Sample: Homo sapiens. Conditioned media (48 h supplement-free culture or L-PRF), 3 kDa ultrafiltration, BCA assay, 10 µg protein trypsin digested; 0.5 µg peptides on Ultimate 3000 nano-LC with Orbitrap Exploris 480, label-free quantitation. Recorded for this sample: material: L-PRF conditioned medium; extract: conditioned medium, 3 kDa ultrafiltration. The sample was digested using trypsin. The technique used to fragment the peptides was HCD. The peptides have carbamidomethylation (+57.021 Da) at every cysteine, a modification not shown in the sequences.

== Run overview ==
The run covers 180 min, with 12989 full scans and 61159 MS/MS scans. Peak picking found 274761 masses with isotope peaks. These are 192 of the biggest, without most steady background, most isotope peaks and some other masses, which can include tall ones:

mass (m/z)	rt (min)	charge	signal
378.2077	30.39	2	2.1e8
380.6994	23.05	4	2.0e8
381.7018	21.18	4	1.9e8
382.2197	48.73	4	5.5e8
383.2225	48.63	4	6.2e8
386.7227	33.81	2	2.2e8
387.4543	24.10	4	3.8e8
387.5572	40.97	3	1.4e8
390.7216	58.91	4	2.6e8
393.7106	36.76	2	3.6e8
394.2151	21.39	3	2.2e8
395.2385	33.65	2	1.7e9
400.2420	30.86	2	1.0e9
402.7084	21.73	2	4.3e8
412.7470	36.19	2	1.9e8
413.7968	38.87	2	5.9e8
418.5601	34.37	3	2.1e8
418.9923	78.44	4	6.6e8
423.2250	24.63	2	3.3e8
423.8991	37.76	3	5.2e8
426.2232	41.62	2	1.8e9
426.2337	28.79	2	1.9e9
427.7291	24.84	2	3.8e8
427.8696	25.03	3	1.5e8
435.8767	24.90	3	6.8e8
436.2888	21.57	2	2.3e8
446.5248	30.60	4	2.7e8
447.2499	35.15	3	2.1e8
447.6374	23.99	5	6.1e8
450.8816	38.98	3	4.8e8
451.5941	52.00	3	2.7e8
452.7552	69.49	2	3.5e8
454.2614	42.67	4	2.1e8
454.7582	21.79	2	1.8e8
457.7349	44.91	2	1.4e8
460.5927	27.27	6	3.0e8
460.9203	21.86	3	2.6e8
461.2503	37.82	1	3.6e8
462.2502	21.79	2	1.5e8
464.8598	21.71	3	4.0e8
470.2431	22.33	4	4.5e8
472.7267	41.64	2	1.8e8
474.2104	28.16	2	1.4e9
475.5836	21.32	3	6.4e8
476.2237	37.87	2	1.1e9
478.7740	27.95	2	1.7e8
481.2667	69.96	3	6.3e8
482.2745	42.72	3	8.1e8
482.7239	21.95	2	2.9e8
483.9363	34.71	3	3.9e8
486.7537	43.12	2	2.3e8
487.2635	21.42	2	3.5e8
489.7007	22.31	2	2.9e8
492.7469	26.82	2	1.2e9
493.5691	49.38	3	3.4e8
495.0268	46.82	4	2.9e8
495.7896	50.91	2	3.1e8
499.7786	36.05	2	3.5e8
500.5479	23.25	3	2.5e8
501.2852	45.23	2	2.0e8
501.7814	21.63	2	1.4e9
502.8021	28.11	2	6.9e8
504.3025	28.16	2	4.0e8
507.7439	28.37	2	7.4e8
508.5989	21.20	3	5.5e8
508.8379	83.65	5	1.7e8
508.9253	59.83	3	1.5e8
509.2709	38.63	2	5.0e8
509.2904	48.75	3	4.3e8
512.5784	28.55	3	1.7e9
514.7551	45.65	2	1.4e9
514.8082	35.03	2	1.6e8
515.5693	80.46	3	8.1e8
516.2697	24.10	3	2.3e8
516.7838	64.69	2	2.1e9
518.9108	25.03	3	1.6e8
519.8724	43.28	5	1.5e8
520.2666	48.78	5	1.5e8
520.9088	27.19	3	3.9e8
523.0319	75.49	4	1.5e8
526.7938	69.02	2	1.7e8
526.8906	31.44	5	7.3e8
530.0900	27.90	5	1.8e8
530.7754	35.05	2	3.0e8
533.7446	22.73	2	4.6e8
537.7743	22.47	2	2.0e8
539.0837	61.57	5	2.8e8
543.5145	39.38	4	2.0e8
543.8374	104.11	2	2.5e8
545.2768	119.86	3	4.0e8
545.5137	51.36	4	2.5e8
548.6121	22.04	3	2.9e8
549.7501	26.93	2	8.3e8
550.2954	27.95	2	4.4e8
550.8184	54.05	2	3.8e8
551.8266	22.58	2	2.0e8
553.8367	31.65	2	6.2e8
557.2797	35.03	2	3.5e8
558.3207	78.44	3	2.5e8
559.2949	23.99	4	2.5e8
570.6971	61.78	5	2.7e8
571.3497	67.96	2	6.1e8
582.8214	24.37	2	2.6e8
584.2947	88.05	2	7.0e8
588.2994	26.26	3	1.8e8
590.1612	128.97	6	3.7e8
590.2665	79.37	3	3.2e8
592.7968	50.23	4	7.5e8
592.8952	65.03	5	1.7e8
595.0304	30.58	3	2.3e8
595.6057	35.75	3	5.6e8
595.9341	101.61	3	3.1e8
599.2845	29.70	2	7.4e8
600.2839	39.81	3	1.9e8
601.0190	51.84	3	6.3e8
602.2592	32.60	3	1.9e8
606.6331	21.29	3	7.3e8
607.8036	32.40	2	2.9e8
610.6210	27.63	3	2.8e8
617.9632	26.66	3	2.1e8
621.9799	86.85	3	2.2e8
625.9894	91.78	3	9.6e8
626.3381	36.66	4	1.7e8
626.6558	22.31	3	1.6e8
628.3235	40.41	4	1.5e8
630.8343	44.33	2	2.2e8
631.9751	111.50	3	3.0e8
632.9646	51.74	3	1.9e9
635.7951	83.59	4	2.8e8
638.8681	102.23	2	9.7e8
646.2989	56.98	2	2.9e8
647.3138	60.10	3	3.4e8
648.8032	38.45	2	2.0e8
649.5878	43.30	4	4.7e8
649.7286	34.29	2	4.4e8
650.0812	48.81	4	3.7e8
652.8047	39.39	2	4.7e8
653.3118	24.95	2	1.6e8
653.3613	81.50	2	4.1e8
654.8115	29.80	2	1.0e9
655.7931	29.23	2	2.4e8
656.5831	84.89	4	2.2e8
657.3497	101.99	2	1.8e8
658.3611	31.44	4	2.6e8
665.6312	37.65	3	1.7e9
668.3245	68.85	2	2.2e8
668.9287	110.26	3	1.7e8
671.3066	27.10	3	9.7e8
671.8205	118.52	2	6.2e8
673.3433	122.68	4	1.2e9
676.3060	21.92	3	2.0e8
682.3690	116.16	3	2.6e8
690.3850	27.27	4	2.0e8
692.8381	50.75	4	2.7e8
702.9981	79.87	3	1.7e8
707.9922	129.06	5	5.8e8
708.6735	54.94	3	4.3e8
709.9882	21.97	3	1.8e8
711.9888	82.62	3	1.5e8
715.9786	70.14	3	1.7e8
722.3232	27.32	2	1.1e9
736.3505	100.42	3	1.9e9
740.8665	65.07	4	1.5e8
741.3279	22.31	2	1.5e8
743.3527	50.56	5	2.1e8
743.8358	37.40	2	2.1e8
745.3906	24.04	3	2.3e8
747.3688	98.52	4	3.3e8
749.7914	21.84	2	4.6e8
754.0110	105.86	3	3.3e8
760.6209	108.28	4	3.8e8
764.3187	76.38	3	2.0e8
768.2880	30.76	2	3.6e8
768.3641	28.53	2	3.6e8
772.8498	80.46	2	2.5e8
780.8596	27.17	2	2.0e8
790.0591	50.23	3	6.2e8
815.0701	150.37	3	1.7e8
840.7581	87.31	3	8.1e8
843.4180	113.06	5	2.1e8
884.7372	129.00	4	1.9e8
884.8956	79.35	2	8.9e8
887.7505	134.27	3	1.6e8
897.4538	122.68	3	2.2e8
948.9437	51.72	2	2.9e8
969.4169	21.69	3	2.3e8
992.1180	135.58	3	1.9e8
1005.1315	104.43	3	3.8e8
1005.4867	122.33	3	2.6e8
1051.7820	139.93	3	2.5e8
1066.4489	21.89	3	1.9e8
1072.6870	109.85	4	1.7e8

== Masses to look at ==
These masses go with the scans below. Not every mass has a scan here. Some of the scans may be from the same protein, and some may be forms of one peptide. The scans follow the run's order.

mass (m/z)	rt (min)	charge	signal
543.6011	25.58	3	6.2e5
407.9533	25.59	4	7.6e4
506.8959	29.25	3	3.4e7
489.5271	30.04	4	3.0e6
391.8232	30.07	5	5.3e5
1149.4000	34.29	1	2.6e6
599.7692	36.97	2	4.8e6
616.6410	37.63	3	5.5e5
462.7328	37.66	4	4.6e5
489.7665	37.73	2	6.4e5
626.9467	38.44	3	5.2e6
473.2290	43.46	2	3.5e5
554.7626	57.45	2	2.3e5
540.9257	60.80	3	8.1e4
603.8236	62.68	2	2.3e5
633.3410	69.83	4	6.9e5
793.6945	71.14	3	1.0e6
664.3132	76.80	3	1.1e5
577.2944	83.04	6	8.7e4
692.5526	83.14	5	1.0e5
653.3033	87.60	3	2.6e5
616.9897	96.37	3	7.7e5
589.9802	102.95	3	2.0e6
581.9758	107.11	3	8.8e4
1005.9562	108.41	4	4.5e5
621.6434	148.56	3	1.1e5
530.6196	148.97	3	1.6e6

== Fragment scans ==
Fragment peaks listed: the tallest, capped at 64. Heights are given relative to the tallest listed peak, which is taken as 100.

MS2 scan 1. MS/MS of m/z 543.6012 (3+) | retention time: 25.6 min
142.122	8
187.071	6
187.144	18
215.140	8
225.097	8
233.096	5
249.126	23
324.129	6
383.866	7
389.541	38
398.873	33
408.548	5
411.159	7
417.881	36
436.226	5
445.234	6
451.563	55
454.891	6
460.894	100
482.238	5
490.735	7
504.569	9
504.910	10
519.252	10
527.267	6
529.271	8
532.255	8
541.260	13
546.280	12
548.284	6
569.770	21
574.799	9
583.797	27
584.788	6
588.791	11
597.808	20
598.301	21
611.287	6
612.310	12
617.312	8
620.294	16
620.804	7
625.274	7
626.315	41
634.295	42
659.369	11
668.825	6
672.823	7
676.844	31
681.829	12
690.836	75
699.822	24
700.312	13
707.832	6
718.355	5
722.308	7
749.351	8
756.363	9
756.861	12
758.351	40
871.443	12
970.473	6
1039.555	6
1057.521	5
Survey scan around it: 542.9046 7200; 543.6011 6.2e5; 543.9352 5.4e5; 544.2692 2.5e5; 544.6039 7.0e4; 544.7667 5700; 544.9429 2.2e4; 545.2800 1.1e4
Identified fragments:
y2 +MV 249.126
y7 758.351
y12^2+ 707.832
b2 +IT 215.140
b5 +CRK 659.369
b7 +PD 871.443
b7^2+ 436.226
b9^2+ +VS 529.271
b10^2+ +H 597.808
b11^2+ +G 626.315
b12^2+ +E 690.836
b13^2+ +M 756.363
y10-NH3^2+ 541.260
y13-H2O^2+ 749.351
b10-H2O^2+ 588.791
b11-H2O^2+ 617.312
b12-H2O^2+ 681.829
a2 187.144
HGE internal 324.129
SHGE internal 411.159
CRK internal 445.234
TCRK internal 546.280
b13^2+ M+1 756.861
Leading candidate: ITCRKPDVSHGEMV, 0.99

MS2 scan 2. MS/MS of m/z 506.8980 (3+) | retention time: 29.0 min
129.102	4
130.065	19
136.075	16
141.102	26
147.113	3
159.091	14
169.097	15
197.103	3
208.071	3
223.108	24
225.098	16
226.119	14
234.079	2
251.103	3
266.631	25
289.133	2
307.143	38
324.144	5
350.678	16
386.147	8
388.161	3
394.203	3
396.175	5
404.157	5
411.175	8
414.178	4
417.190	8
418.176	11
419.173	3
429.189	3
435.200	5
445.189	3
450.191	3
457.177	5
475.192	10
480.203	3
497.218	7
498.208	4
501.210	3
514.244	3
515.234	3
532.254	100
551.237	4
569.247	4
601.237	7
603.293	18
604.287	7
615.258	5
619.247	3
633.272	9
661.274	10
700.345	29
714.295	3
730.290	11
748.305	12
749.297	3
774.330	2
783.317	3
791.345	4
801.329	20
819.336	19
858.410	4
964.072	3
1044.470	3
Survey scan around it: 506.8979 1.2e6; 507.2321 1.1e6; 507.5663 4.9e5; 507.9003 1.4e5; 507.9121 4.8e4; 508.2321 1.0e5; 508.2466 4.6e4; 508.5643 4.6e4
Identified fragments:
y1 +K 147.113
y2 +C 307.143
y3 +Q 435.200
y4 +P 532.254
y4^2+ 266.631
y5 +A 603.293
y6 +P 700.345
y6^2+ 350.678
y8 +SA 858.410
b2 +SY 251.103
b4 +SH 475.192
b5 +W 661.274
b6 +S 748.305
b7 +A 819.336
y1-H2O 129.102
y2-H2O 289.133
y3-H2O 417.190
y3-NH3 418.176
y4-H2O 514.244
y4-NH3 515.234
b4-H2O 457.177
b6-H2O 730.290
b7-H2O 801.329
a2 223.108
a7 791.345
AP-CO internal 141.102
AP internal 169.097
SH-CO internal 197.103
SH internal 225.098
PQ internal 226.119
HW internal 324.144
PQC internal 386.147
YSH internal 388.161
SHW internal 411.175
SHWS internal 498.208
imm Y 136.075
imm W 159.091
Leading candidate: SYSHWSAPAPQCK, 0.99

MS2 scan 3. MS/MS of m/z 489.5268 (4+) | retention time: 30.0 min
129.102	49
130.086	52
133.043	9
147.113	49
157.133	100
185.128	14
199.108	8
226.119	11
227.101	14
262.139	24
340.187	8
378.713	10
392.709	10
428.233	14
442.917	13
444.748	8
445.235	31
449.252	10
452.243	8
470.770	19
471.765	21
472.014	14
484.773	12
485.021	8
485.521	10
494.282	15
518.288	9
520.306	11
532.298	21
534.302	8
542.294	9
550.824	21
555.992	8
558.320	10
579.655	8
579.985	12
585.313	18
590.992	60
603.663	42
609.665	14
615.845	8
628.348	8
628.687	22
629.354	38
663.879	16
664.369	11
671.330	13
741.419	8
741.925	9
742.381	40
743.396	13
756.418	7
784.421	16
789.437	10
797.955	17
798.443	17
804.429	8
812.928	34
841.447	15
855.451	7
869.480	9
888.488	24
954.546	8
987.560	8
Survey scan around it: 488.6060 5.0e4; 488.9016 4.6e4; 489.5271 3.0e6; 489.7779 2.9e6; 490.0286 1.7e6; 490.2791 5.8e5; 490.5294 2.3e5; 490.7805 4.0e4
Identified fragments:
y1 +K 147.113
y2 +D 262.139
y8 888.488
y8^2+ 444.748
y9 +V 987.560
y9^2+ 494.282
y10^2+ +L 550.824
y12^3+ +PE 442.917
y15^3+ +CRK 590.992
y16^3+ +L 628.687
y16^4+ 471.765
b2 +AL 185.128
b5 +CRK 629.354
b7 +PE 855.451
b7^2+ 428.233
b8^2+ +L 484.773
b9^2+ +V 534.302
b14^3+ 532.298
b16^3+ +VD 603.663
y1-H2O 129.102
y1-NH3 130.086
b14-NH3^2+ 789.437
a2 157.133
p-H2O^4+ 485.021
PE-CO internal 199.108
PE internal 227.101
PEL internal 340.187
CRK internal 445.235
LCRK internal 558.320
imm C(cam) 133.043
y16^4+ M+1 472.014
Leading candidate: ALCRKPELVNGRLSVDK, 0.99

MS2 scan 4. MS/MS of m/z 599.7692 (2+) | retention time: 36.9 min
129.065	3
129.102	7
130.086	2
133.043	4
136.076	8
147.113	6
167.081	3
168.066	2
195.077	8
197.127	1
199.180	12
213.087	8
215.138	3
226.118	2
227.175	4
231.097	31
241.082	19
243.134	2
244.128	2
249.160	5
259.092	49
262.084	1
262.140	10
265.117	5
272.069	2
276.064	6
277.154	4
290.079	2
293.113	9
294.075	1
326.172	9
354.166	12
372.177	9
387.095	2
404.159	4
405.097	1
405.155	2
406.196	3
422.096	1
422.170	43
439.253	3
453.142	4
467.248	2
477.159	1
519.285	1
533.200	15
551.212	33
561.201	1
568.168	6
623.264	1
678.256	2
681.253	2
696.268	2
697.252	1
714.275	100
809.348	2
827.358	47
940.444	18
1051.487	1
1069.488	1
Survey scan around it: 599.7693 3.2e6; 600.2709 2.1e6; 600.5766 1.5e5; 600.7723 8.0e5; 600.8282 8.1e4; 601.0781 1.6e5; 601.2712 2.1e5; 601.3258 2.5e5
Identified fragments:
y1 +K 147.113
y2 +D 262.140
y3 +C 422.170
y4 +E 551.212
y5 +Y 714.275
y6 +I 827.358
y7 +I 940.444
y8 +E 1069.488
b2 +EE 259.092
b3 +I 372.177
y1-H2O 129.102
y1-NH3 130.086
y2-H2O 244.128
y3-H2O 404.159
y4-H2O 533.200
y5-H2O 696.268
y5-NH3 697.252
y6-H2O 809.348
b2-H2O 241.082
b3-H2O 354.166
b4-H2O 467.248
a2 231.097
II-CO internal 199.180
EI-CO internal 215.138
II internal 227.175
EI internal 243.134
IY-CO internal 249.160
EC-CO internal 262.084
YE-CO internal 265.117
EC-H2O internal 272.069
CD internal 276.064
IY internal 277.154
EC internal 290.079
YE internal 293.113
IYE internal 406.196
YEC internal 453.142
EIIY internal 519.285
YECD internal 568.168
imm C(cam) 133.043
imm Y 136.076
Leading candidate: EEIIYECDK, 0.99

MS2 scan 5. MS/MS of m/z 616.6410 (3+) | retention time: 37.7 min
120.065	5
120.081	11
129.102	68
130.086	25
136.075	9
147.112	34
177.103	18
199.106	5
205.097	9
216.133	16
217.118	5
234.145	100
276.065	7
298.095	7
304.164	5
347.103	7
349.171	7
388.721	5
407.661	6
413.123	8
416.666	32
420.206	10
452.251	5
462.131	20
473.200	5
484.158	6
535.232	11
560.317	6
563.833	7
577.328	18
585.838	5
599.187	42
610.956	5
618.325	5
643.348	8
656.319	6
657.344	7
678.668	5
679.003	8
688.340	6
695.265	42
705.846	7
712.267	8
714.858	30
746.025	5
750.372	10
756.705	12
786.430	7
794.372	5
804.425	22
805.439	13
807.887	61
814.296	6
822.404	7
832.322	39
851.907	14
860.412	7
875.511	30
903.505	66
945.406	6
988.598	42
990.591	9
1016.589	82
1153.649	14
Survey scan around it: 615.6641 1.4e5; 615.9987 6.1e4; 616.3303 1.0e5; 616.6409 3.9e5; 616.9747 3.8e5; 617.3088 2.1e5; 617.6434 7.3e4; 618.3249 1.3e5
Identified fragments:
y1 +K 147.112
y2 +S 234.145
y3 +D 349.171
y4 +A 420.206
y5 +D 535.232
y6 +C 695.265
y7 +H 832.322
y7^2+ 416.666
y8 +I 945.406
y8^2+ 473.200
y15^2+ 822.404
b2 +GF 205.097
b3 +V 304.164
b8 804.425
b9 +V 903.505
b9^2+ 452.251
b10 +I 1016.589
b11 +H 1153.649
b11^2+ 577.328
b12^2+ +C 657.344
b13^2+ +D 714.858
b14^2+ +A 750.372
b15^2+ +D 807.887
y1-H2O 129.102
y1-NH3 130.086
y2-H2O 216.133
y2-NH3 217.118
y7-H2O^2+ 407.661
b8-H2O 786.430
b13-H2O^2+ 705.846
a2 177.103
a9 875.511
a10 988.598
p-NH3^3+ 610.956
CD internal 276.065
HC internal 298.095
CDA internal 347.103
HCD internal 413.123
CDAD internal 462.131
HCDA internal 484.158
imm F 120.081
Leading candidate: GFVLRGSSVIHCDADSK, 0.99

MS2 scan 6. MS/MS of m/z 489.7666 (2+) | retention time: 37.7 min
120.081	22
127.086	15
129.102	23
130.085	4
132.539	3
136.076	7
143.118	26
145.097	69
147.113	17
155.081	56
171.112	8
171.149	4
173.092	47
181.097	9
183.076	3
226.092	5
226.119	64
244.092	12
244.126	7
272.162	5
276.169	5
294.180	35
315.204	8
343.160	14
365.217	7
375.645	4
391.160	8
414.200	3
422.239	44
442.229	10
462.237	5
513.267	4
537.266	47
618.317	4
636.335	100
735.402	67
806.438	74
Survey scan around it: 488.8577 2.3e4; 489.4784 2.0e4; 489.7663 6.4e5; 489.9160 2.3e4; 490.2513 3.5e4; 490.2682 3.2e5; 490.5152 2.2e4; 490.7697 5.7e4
Identified fragments:
y1 +K 147.113
y2 +F 294.180
y3 +A 365.217
y4 +G 422.239
y5 +D 537.266
y6 +V 636.335
y7 +V 735.402
y8 +A 806.438
b2 +AT 173.092
b3 +A 244.126
y1-H2O 129.102
y1-NH3 130.085
y2-H2O 276.169
b2-H2O 155.081
b3-H2O 226.119
a2 145.097
AV-CO internal 143.118
AV internal 171.112
DGA internal 244.092
TAV internal 272.162
VDGA internal 343.160
DGAF internal 391.160
imm F 120.081
Leading candidate: ATAVVDGAFK, 0.99

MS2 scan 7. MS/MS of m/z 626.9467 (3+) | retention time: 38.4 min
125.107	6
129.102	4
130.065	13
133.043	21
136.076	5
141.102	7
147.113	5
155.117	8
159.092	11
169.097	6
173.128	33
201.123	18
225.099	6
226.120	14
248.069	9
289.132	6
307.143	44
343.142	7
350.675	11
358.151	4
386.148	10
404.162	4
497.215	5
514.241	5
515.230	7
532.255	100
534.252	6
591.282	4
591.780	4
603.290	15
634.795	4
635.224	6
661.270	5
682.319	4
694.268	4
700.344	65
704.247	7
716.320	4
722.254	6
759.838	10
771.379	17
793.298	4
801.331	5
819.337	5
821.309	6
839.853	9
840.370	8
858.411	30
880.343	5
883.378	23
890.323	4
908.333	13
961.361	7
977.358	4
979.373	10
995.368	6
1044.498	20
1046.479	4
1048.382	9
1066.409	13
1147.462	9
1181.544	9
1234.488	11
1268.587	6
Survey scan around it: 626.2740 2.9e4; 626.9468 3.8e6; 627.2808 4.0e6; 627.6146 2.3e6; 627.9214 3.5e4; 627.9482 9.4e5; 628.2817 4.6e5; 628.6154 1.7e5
Relative to scan 2, this peptide measures about 360.15 Da heavier. Shared peaks include scan 2's y1, y2, y4, y5, y6, y6^2+ and y8.
Identified fragments:
y1 +K 147.113
y2 +C 307.143
y4 +PQ 532.255
y5 +A 603.290
y6 +P 700.344
y6^2+ 350.675
y7 +A 771.379
y8 +S 858.411
y9 +W 1044.498
y10 +H 1181.544
y10^2+ 591.282
y11 +S 1268.587
y11^2+ 634.795
y12^2+ +Y 716.320
y13^2+ +S 759.838
y14^2+ +C 839.853
y15^2+ +S 883.378
b2 +LS 201.123
y1-H2O 129.102
y2-H2O 289.132
y4-NH3 515.230
y9-NH3^2+ 514.241
b3-H2O 343.142
a2 173.128
AP-CO internal 141.102
AP internal 169.097
SH internal 225.099
PQ internal 226.120
SC internal 248.069
PQC internal 386.148
imm C(cam) 133.043
imm Y 136.076
imm W 159.092
y10^2+ M+1 591.780
Leading candidate: LSCSYSHWSAPAPQCK, 0.99

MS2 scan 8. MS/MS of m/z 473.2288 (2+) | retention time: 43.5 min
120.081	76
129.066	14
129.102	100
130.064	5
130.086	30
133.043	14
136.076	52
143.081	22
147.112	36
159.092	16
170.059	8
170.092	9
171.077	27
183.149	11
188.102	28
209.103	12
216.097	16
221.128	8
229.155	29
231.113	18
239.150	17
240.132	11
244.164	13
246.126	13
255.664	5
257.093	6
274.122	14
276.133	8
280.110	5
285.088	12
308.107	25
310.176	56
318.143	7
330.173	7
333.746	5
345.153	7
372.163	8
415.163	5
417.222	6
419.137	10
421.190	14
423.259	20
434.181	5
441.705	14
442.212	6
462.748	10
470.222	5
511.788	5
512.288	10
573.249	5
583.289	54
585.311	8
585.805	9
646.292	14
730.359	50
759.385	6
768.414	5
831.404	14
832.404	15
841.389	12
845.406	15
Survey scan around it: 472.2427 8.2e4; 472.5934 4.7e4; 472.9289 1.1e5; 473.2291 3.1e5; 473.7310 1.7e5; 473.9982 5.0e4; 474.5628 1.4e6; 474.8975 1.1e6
Identified fragments:
y1 +K 147.112
y2 +Y 310.176
y3 +I 423.259
y4 +C 583.289
y5 +F 730.359
y6 +T 831.404
b2 +NT 216.097
y1-H2O 129.102
y1-NH3 130.086
b3-H2O 345.153
a2 188.102
CI-CO internal 246.126
CI internal 274.122
FC-CO internal 280.110
FC internal 308.107
FCI internal 421.190
imm F 120.081
imm C(cam) 133.043
imm Y 136.076
y6 M+1 832.404
Leading candidate: NTFCIYK, 0.99

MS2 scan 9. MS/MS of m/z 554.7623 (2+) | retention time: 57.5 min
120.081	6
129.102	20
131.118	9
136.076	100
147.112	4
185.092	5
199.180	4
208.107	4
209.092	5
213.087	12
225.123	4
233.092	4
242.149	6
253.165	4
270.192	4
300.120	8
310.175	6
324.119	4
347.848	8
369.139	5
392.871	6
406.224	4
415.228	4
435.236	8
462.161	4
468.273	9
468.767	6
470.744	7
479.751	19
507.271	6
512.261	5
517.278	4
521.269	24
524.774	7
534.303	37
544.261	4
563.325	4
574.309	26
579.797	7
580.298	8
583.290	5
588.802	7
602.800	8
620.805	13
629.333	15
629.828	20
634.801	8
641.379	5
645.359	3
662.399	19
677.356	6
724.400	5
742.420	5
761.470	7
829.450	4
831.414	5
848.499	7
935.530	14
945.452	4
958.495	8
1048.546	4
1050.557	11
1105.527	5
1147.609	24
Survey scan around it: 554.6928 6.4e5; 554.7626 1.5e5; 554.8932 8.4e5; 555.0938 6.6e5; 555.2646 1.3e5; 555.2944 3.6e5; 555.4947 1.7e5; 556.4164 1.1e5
Compared with scan 8, the neutral mass is about 163.07 Da heavier. Recurring here: that scan's y1, y2 and y4.
Identified fragments:
y1 +K 147.112
y2 +Y 310.175
y4 +CI 583.290
y7 +NTF 945.452
y1-H2O 129.102
imm F 120.081
imm Y 136.076
Leading candidate: YNTFCIYK, 0.85

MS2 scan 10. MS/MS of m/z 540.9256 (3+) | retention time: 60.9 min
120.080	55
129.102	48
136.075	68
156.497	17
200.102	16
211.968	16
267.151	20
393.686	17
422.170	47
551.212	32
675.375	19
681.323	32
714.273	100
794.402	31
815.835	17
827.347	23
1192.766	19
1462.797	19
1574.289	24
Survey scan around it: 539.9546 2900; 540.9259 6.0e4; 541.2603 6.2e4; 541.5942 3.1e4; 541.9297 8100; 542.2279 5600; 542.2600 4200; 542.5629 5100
Compared with scan 4, this peptide measures about 422.23 Da heavier. Recurring here: scan 4's y3, y4, y5 and y6. Shifted by that mass: scan 4's b2 to 681.323 (b5 here), b3 to 794.402 (b6 here).
Identified fragments:
y3 +CDK 422.170
y4 +E 551.212
y5 +Y 714.273
y6 +I 827.347
b5 681.323
b6 +I 794.402
y1-H2O 129.102
a2 267.151
imm F 120.080
imm Y 136.075
Leading candidate: FFKEEIIYECDK, 0.90

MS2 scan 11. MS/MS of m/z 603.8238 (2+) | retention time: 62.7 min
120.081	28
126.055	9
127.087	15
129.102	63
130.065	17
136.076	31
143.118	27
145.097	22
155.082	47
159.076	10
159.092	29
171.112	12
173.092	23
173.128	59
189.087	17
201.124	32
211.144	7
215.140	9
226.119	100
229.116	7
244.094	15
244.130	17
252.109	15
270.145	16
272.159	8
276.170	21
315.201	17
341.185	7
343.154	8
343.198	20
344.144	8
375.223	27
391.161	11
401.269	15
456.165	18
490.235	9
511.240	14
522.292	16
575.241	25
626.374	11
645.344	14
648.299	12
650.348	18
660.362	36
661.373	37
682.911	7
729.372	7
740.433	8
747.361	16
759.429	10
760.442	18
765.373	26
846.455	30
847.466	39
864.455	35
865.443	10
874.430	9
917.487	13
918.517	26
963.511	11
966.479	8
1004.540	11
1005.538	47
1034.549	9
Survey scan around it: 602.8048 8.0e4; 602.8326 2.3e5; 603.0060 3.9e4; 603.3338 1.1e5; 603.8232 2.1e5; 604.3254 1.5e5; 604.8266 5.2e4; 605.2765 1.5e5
Relative to scan 6, this peptide measures about 228.11 Da heavier. Shared peaks include scan 6's b2 and b3. Shifted by that mass: scan 6's y1 to 375.223 (y3 here), y2 to 522.292 (y4 here), y4 to 650.348 (y6 here), y5 to 765.373 (y7 here), y6 to 864.455 (y8 here).
Identified fragments:
y3 +KEV 375.223
y4 +F 522.292
y6 +GA 650.348
y7 +D 765.373
y8 +V 864.455
y9 +V 963.511
y10 +A 1034.549
b2 +AT 173.092
b3 +A 244.130
b4 +V 343.198
y2-H2O 229.116
y7-H2O 747.361
b2-H2O 155.082
b3-H2O 226.119
a2 145.097
a4 315.201
DGA internal 244.094
TAV internal 272.159
DGAF internal 391.161
imm F 120.081
Leading candidate: ATAVVDGAFKEV, 0.99

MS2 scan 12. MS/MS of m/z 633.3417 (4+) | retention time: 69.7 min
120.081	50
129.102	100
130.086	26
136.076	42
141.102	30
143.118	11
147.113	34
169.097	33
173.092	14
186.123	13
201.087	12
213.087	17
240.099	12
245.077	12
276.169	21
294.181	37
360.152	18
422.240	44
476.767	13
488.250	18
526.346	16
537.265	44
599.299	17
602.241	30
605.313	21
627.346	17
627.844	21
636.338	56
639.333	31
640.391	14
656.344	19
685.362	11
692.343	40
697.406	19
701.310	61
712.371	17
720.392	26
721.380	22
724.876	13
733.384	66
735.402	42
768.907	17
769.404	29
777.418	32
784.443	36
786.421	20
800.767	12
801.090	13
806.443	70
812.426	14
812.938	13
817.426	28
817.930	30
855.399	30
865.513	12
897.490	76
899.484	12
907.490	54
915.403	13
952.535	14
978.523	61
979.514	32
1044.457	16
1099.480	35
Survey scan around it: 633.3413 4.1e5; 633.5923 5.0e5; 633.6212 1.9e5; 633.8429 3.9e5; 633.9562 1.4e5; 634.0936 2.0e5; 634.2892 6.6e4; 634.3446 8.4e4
Against scan 6, this peptide measures about 1551.82 Da heavier. Recurring here: that scan's y1, y2, y4, y5, y6, y7 and y8.
Identified fragments:
y1 +K 147.113
y2 +F 294.181
y4 +GA 422.240
y5 +D 537.265
y6 +V 636.338
y7 +V 735.402
y8 +A 806.443
y9 +T 907.490
y10 +A 978.523
y12^2+ +FK 627.346
y14^2+ +PD 733.384
y15^2+ +A 768.907
y16^2+ +P 817.426
y21^3+ 720.392
y23^3+ +GN 777.418
b2 +(+42.01)-AS 201.087
b6 599.299
b7 +I 712.371
b8 +G 769.404
b9 +K 897.490
b13^2+ 639.333
b16^2+ +FKA 812.426
y1-H2O 129.102
y1-NH3 130.086
y2-H2O 276.169
y14-NH3^2+ 724.876
b3-H2O 240.099
a2 173.092
PA-CO internal 141.102
PA internal 169.097
GK internal 186.123
PD internal 213.087
PDF internal 360.152
PDFK internal 488.250
PAPDFK internal 656.344
imm F 120.081
y12^2+ M+1 627.844
y16^2+ M+1 817.930
Leading candidate: (+42.01)-ASGNARIGKPAPDFKATAVVDGAFK, 0.99

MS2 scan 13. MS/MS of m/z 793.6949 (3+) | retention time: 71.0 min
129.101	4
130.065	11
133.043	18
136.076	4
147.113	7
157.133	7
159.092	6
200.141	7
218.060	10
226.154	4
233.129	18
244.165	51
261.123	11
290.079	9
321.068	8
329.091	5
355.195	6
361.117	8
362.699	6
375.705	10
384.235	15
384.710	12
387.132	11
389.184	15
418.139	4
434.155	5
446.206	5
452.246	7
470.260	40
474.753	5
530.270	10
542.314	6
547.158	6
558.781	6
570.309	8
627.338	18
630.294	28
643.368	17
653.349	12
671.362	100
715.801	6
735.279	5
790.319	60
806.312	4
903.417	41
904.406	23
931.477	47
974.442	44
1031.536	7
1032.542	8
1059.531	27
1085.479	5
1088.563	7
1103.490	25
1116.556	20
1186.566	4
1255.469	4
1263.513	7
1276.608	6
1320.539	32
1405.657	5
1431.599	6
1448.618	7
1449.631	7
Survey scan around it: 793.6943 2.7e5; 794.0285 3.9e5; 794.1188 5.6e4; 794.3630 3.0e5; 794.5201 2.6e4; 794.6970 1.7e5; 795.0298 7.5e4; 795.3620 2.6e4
Identified fragments:
y1 +K 147.113
y2 +P 244.165
y4 +PE 470.260
y5 +C 630.294
y6 +C 790.319
y7 +L 903.417
y8 +A 974.442
y9 +E 1103.490
y10 +C 1263.513
y11 +G 1320.539
b3 +NLR 384.235
b4 +W 570.309
b5 +T 671.362
b6^2+ +P 384.710
b7 +Y 931.477
b8 +Q 1059.531
b8^2+ 530.270
b9 +G 1116.556
b9^2+ 558.781
y1-H2O 129.101
y2-H2O 226.154
y3-H2O 355.195
y4-H2O 452.246
y9-H2O 1085.479
y12-H2O^2+ 715.801
b5-H2O 653.349
b6-H2O^2+ 375.705
a2 200.141
a5 643.368
a8 1031.536
a9 1088.563
GC internal 218.060
PY-CO internal 233.129
PY internal 261.123
CE internal 290.079
CC internal 321.068
CEA internal 361.117
CPE internal 387.132
PYQ internal 389.184
GCEA internal 418.139
LCC internal 434.155
PYQG internal 446.206
PYQGCE internal 735.279
imm C(cam) 133.043
imm Y 136.076
imm W 159.092
a8 M+1 1032.542
Leading candidate: NLRWTPYQGCEALCCPEPK, 0.99

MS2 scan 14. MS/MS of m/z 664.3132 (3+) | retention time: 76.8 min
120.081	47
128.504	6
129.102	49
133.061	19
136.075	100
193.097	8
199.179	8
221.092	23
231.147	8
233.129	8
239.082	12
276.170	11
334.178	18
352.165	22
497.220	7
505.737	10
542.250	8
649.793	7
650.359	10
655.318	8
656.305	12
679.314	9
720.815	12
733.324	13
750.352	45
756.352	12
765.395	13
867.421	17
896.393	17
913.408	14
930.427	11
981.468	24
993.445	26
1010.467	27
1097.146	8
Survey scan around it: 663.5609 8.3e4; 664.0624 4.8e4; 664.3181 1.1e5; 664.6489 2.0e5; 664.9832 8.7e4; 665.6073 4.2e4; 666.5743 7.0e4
Identified fragments:
y1 +N 133.061
y5 679.314
y6 +A 750.352
y7 +Y 913.408
y8 +P 1010.467
y8^2+ 505.737
b2 +YG 221.092
b3 +L 334.178
b7 867.421
b8 +N 981.468
y6-NH3 733.324
y7-NH3 896.393
y8-NH3 993.445
y8-NH3^2+ 497.220
a2 193.097
FK internal 276.170
imm F 120.081
imm Y 136.075
Leading candidate: YGLFKEENPYARFENN, 0.99

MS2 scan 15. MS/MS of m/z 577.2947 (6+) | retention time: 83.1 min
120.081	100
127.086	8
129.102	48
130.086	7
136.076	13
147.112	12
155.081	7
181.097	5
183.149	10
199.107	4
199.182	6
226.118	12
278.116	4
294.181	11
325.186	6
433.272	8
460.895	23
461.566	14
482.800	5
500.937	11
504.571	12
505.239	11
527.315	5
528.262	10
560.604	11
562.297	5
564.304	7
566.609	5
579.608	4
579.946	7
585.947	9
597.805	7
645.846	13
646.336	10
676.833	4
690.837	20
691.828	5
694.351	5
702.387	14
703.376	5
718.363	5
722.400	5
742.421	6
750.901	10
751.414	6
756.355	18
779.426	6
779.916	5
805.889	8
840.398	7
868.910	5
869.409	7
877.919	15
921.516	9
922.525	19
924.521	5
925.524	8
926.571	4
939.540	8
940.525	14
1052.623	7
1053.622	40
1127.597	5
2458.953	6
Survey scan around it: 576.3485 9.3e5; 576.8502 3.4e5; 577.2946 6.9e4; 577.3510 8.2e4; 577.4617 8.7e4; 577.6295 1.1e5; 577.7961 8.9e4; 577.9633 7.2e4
Against scan 1, the neutral mass is about 1829.94 Da heavier. Recurring here: scan 1's b10^2+, b12^2+ and b13^2+.
Identified fragments:
y1 +K 147.112
y2 +F 294.181
y6 722.400
y9 +NYK 1127.597
y9^2+ 564.304
y10^2+ +Y 645.846
y11^2+ +I 702.387
y12^2+ +P 750.901
y12^3+ 500.937
y13^2+ +G 779.426
b10^2+ 597.805
b12^2+ +GE 690.837
b12^3+ 460.895
b13^2+ +M 756.355
b13^3+ 504.571
b14^2+ +V 805.889
b15^3+ +S 566.609
b16^2+ +G 877.919
y1-H2O 129.102
y1-NH3 130.086
b15-H2O^2+ 840.398
b16-H2O^2+ 868.910
b16-NH3^2+ 869.409
GP-CO internal 127.086
GP internal 155.081
YN internal 278.116
imm F 120.081
imm Y 136.076
Leading candidate: ITCRKPDVSHGEMVSGFGPIYNYKDTIVFK, 0.90

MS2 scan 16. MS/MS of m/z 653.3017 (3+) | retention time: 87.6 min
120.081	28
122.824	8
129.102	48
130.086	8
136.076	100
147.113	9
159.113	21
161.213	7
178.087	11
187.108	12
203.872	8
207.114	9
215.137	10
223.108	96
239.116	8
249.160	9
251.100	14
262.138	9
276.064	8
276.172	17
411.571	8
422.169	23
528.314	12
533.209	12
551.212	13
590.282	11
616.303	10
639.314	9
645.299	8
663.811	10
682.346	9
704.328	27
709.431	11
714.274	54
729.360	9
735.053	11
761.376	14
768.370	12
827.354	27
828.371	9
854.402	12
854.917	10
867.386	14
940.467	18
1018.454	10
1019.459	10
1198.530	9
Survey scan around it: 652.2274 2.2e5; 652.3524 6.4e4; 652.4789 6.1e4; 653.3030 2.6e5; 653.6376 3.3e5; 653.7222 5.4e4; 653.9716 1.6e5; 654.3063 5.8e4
Against scan 10, this peptide measures about 337.13 Da heavier. The peaks in common include that scan's y3, y4, y5 and y6. Shifted by that mass: that scan's b5 to 1018.454 (b8 here).
Identified fragments:
y1 +K 147.113
y2 +D 262.138
y3 +C 422.169
y4 +E 551.212
y5 +Y 714.274
y6 +I 827.354
y9 +EEI 1198.530
y10^2+ +K 663.811
y13^2+ +SFF 854.402
b2 +SY 251.100
b8 1018.454
y1-H2O 129.102
y1-NH3 130.086
y4-H2O 533.209
a2 223.108
CD internal 276.064
FK internal 276.172
imm F 120.081
imm Y 136.076
b8 M+1 1019.459
Leading candidate: SYSFFKEEIIYECDK, 0.99

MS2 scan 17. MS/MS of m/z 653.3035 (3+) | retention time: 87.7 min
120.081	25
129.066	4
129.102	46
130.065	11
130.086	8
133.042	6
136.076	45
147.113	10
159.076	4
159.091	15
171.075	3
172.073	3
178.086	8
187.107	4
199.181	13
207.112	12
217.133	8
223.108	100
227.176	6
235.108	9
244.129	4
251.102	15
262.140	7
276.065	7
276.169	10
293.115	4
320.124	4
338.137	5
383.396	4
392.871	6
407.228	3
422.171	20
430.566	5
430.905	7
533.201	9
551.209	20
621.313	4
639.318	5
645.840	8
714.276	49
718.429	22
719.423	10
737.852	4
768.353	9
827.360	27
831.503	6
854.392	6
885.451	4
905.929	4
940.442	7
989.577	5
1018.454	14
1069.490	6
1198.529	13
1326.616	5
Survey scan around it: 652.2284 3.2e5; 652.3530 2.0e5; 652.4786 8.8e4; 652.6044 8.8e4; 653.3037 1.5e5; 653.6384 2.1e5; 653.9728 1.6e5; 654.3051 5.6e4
Same precursor as scan 16 and at about the same time. Shared peaks include that scan's y1, y2, y3, y4, y5, y6, y9 and y13^2+.
Identified fragments:
y1 +K 147.113
y2 +D 262.140
y3 +C 422.171
y4 +E 551.209
y5 +Y 714.276
y6 +I 827.360
y7 +I 940.442
y8 +E 1069.490
y9 +E 1198.529
y10 +K 1326.616
y13^2+ +SFF 854.392
b2 +SY 251.102
b3 +S 338.137
b8 1018.454
y1-H2O 129.102
y1-NH3 130.086
y2-H2O 244.129
y4-H2O 533.201
b3-H2O 320.124
a2 223.108
II-CO internal 199.181
SF-CO internal 207.112
II internal 227.176
SF internal 235.108
CD internal 276.065
FK internal 276.169
YE internal 293.115
imm F 120.081
imm C(cam) 133.042
imm Y 136.076
Leading candidate: SYSFFKEEIIYECDK, 0.99

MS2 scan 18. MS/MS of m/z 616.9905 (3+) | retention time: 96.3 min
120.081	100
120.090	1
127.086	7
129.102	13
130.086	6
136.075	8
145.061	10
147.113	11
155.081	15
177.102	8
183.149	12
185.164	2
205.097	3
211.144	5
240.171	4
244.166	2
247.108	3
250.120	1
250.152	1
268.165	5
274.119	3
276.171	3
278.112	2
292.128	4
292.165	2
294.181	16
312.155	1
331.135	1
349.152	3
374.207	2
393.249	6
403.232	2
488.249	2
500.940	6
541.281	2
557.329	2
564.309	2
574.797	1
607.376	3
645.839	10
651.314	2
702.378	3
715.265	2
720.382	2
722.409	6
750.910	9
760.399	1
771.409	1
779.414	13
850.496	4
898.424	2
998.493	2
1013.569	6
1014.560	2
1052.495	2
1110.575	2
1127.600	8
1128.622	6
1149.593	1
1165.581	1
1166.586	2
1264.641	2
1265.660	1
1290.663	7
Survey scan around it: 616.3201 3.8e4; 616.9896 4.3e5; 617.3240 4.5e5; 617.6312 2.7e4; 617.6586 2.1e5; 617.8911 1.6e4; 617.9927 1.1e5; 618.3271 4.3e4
Compared with scan 15, this peptide measures about 1609.77 Da lighter. Recurring here: scan 15's y2, y6, y9, y9^2+, y10^2+, y11^2+, y12^2+ and y13^2+.
Identified fragments:
y1 +K 147.113
y2 +F 294.181
y3 +V 393.249
y5 +TI 607.376
y6 +D 722.409
y7 +K 850.496
y8 +Y 1013.569
y9 +N 1127.600
y9^2+ 564.309
y10 +Y 1290.663
y10^2+ 645.839
y11^2+ +I 702.378
y12^2+ +P 750.910
y13^2+ +G 779.414
b2 +SG 145.061
b3 +F 292.128
b4 +G 349.152
y1-H2O 129.102
y1-NH3 130.086
y2-H2O 276.171
y9-NH3 1110.575
b3-H2O 274.119
b4-H2O 331.135
b6-H2O 541.281
GP-CO internal 127.086
GP internal 155.081
GF-CO internal 177.102
PI-CO internal 183.149
GF internal 205.097
PI internal 211.144
YN-CO internal 250.120
GPI internal 268.165
YN internal 278.112
YK internal 292.165
PIY internal 374.207
PIYN internal 488.249
PIYNY internal 651.314
imm F 120.081
imm Y 136.075
Leading candidate: SGFGPIYNYKDTIVFK, 0.99

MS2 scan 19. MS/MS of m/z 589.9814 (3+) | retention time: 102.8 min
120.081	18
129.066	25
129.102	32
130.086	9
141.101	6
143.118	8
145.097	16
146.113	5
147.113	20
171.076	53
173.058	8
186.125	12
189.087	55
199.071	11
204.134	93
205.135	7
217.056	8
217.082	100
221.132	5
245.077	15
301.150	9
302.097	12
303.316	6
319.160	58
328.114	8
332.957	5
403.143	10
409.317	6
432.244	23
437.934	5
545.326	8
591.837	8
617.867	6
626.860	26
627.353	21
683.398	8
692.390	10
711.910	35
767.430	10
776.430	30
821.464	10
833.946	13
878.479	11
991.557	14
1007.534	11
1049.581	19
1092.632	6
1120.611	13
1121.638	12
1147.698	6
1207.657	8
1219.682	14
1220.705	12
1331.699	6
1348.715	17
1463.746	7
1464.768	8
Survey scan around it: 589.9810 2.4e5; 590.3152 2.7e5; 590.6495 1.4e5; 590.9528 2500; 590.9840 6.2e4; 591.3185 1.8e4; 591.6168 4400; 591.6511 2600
Identified fragments:
y1 +K 147.113
y2 +G 204.134
y3 +D 319.160
y4 +I 432.244
y5 +I 545.326
y6 +F 692.390
y11^2+ 626.860
y12^2+ +I 683.398
y13^2+ +G 711.910
y14^2+ +E 776.430
y15^2+ +D 833.946
b2 +TD 217.082
b4 +EG 403.143
y1-H2O 129.102
y1-NH3 130.086
y2-H2O 186.125
y3-H2O 301.150
y14-H2O^2+ 767.430
b2-H2O 199.071
b3-H2O 328.114
a2 189.087
DE internal 245.077
DEG internal 302.097
imm F 120.081
Leading candidate: TDEGIAYRGLFIIDGK, 0.99

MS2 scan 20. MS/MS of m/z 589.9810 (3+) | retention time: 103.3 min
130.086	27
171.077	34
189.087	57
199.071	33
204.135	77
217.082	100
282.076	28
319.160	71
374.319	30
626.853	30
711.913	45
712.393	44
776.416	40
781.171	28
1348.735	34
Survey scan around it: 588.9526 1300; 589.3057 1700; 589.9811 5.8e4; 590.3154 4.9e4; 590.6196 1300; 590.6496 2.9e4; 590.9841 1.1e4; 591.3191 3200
The same precursor as scan 19. Recurring here: scan 19's b2, y2, y3, y11^2+, y13^2+ and y14^2+.
Identified fragments:
y2 +GK 204.135
y3 +D 319.160
y11^2+ 626.853
y13^2+ +GI 711.913
y14^2+ +E 776.416
b2 +TD 217.082
y1-NH3 130.086
b2-H2O 199.071
a2 189.087
Leading candidate: TDEGIAYRGLFIIDGK, 0.90

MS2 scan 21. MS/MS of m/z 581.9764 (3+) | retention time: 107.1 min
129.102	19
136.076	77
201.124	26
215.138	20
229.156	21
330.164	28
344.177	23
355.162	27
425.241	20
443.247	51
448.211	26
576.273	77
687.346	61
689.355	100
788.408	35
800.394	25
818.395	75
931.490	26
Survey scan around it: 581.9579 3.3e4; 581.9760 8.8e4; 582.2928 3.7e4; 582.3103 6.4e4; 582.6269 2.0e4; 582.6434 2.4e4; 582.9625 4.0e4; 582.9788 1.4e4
Identified fragments:
y4 448.211
y5 +Q 576.273
y6 +L 689.355
y7 +E 818.395
y8 +L 931.490
b2 +LS 201.124
b4 +LE 443.247
y7-H2O 800.394
b4-H2O 425.241
SLE internal 330.164
Leading candidate: LSLEIEQLELQRDSA, 0.99

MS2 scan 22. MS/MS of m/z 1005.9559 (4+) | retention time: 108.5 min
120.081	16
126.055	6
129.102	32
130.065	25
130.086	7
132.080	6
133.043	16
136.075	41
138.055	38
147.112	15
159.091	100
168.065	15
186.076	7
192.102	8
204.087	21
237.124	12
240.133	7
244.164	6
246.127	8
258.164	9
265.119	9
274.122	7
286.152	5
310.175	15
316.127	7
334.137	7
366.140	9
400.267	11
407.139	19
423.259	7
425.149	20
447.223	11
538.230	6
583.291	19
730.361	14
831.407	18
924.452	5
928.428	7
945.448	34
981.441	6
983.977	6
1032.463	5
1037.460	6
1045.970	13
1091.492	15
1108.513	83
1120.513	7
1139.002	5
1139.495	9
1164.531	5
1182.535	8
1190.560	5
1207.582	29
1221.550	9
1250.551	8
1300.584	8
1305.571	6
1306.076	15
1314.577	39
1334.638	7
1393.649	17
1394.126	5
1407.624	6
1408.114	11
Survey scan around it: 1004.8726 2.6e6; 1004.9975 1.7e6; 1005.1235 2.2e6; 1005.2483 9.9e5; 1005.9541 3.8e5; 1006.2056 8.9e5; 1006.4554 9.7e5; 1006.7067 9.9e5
Against scan 9, the neutral mass is about 2912.28 Da heavier. Shared peaks include that scan's y1, y2, y4 and y7.
Identified fragments:
y1 +K 147.112
y2 +Y 310.175
y3 +I 423.259
y4 +C 583.291
y5 +F 730.361
y6 +T 831.407
y7 +N 945.448
y8 +Y 1108.513
y9 +V 1207.582
y10 +W 1393.649
y21^2+ 1300.584
b2 +YT 265.119
b3 +C 425.149
b4 +L 538.230
b11 1334.638
b19^2+ 1120.513
b21^2+ +SD 1221.550
b23^2+ +GE 1314.577
b24^2+ +W 1407.624
y1-H2O 129.102
y1-NH3 130.086
y7-NH3 928.428
y8-NH3 1091.492
y9-NH3 1190.560
b3-H2O 407.139
b16-NH3^2+ 924.452
b23-H2O^2+ 1305.571
b23-NH3^2+ 1306.076
a2 237.124
CL-CO internal 246.127
CL internal 274.122
WV internal 286.152
EW internal 316.127
imm F 120.081
imm C(cam) 133.043
imm Y 136.075
imm W 159.091
b24^2+ M+1 1408.114
Leading candidate: YTCLPGYVRSHSTQTLTCNSDGEWVYNTFCIYK, 0.99

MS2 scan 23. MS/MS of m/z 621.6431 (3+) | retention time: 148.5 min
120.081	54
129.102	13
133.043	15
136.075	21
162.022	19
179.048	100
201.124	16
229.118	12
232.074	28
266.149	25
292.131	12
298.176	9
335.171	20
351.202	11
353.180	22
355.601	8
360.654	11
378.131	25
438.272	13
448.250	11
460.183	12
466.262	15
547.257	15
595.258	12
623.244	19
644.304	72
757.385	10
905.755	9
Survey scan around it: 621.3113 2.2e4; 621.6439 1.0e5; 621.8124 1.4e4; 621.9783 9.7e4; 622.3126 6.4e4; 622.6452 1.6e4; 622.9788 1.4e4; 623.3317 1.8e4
Identified fragments:
y1 +C 179.048
y2 +L 292.131
y5 +PAS 547.257
y6 +P 644.304
y7 +L 757.385
b2 +AC 232.074
b4 +LD 460.183
b5 +Y 623.244
VT internal 201.124
LD internal 229.118
PPA internal 266.149
PVT internal 298.176
PPAS internal 353.180
PPASL internal 466.262
imm C(cam) 133.043
imm Y 136.075
Leading candidate: ACLDYPVTSVLPPASLC, 0.90

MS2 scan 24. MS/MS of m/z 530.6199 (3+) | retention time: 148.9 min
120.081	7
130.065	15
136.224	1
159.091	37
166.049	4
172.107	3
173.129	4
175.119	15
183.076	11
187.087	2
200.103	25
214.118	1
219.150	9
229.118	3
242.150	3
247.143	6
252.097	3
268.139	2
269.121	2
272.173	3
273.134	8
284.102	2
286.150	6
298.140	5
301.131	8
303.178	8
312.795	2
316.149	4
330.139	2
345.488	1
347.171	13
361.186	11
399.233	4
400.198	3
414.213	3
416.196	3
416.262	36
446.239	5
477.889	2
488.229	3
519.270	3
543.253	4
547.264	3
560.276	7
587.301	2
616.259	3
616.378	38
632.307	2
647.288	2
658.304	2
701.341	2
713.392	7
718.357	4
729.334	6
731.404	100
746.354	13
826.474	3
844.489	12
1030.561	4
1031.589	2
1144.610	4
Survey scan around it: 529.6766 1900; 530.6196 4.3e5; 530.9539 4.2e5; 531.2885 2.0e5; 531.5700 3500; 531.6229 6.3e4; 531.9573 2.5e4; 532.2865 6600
Identified fragments:
y1 +R 175.119
y2 +Q 303.178
y3 +I 416.262
y5 +SI 616.378
y6 +D 731.404
y7 +I 844.489
y8 +W 1030.561
y9 +N 1144.610
b2 +AQ 200.103
b3 +F 347.171
b4 +V 446.239
y2-NH3 286.150
y3-NH3 399.233
y6-H2O 713.392
y7-H2O 826.474
b2-NH3 183.076
b5-NH3 543.253
b6-NH3 729.334
a2 172.107
VN internal 214.118
FV-CO internal 219.150
ID internal 229.118
IQ internal 242.150
FV internal 247.143
NW-CO internal 273.134
IDS-H2O internal 298.140
NW internal 301.131
IDS internal 316.149
FVN internal 361.186
VNW internal 400.198
NWI internal 414.213
FVNW internal 547.264
imm F 120.081
imm W 159.091
Leading candidate: AQFVNWIDSIIQR, 0.99

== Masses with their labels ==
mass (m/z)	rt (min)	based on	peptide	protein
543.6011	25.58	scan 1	ITCRKPDVSHGEMV	C4BPA
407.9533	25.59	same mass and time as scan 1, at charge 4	ITCRKPDVSHGEMV	C4BPA
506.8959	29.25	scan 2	SYSHWSAPAPQCK	C4BPA
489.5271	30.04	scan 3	ALCRKPELVNGRLSVDK	C4BPA
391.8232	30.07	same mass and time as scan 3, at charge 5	ALCRKPELVNGRLSVDK	C4BPA
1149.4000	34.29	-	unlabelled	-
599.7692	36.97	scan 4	EEIIYECDK	C4BPA
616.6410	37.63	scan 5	GFVLRGSSVIHCDADSK	C4BPA
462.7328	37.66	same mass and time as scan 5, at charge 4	GFVLRGSSVIHCDADSK	C4BPA
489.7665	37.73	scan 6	ATAVVDGAFK	PRDX2
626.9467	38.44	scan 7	LSCSYSHWSAPAPQCK	C4BPA
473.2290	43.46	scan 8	NTFCIYK	C4BPA
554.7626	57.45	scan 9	YNTFCIYK	C4BPA
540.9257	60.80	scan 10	FFKEEIIYECDK	C4BPA
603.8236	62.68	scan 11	ATAVVDGAFKEV	PRDX2
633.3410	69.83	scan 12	(+42.01)-ASGNARIGKPAPDFKATAVVDGAFK	PRDX2
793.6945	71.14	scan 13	NLRWTPYQGCEALCCPEPK	C4BPA
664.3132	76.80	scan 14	YGLFKEENPYARFENN	PTTG1IP
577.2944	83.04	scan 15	ITCRKPDVSHGEMVSGFGPIYNYKDTIVFK	C4BPA
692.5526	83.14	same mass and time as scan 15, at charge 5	ITCRKPDVSHGEMVSGFGPIYNYKDTIVFK	C4BPA
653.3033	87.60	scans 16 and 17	SYSFFKEEIIYECDK	C4BPA
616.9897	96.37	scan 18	SGFGPIYNYKDTIVFK	C4BPA
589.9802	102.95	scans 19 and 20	TDEGIAYRGLFIIDGK	PRDX2
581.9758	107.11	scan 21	LSLEIEQLELQRDSA	C4BPA
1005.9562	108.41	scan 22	YTCLPGYVRSHSTQTLTCNSDGEWVYNTFCIYK	C4BPA
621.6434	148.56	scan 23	ACLDYPVTSVLPPASLC	PTTG1IP
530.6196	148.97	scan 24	AQFVNWIDSIIQR	ELANE

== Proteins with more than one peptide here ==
- Scans 1, 2, 3, 4, 5, 7, 8, 9, 10, 13, 15, 16, 17, 18, 21 and 22: 15 peptides of C4b-binding protein alpha chain (C4BPA, P04003). These scans cover residues 79-111, 237-266, 270-286, 351-369, 442-456, 466-498 and 574-588 of its 597 residues.
- Scans 6, 11, 12, 19 and 20: 4 peptides of Peroxiredoxin-2 (PRDX2, P32119). These scans cover residues 2-28 and 120-135 of its 198 residues.
- Scans 14 and 23: 2 peptides of Pituitary tumor-transforming gene 1 protein-interacting protein (PTTG1IP, P53801). These scans cover residues 65-81 and 165-180 of its 180 residues.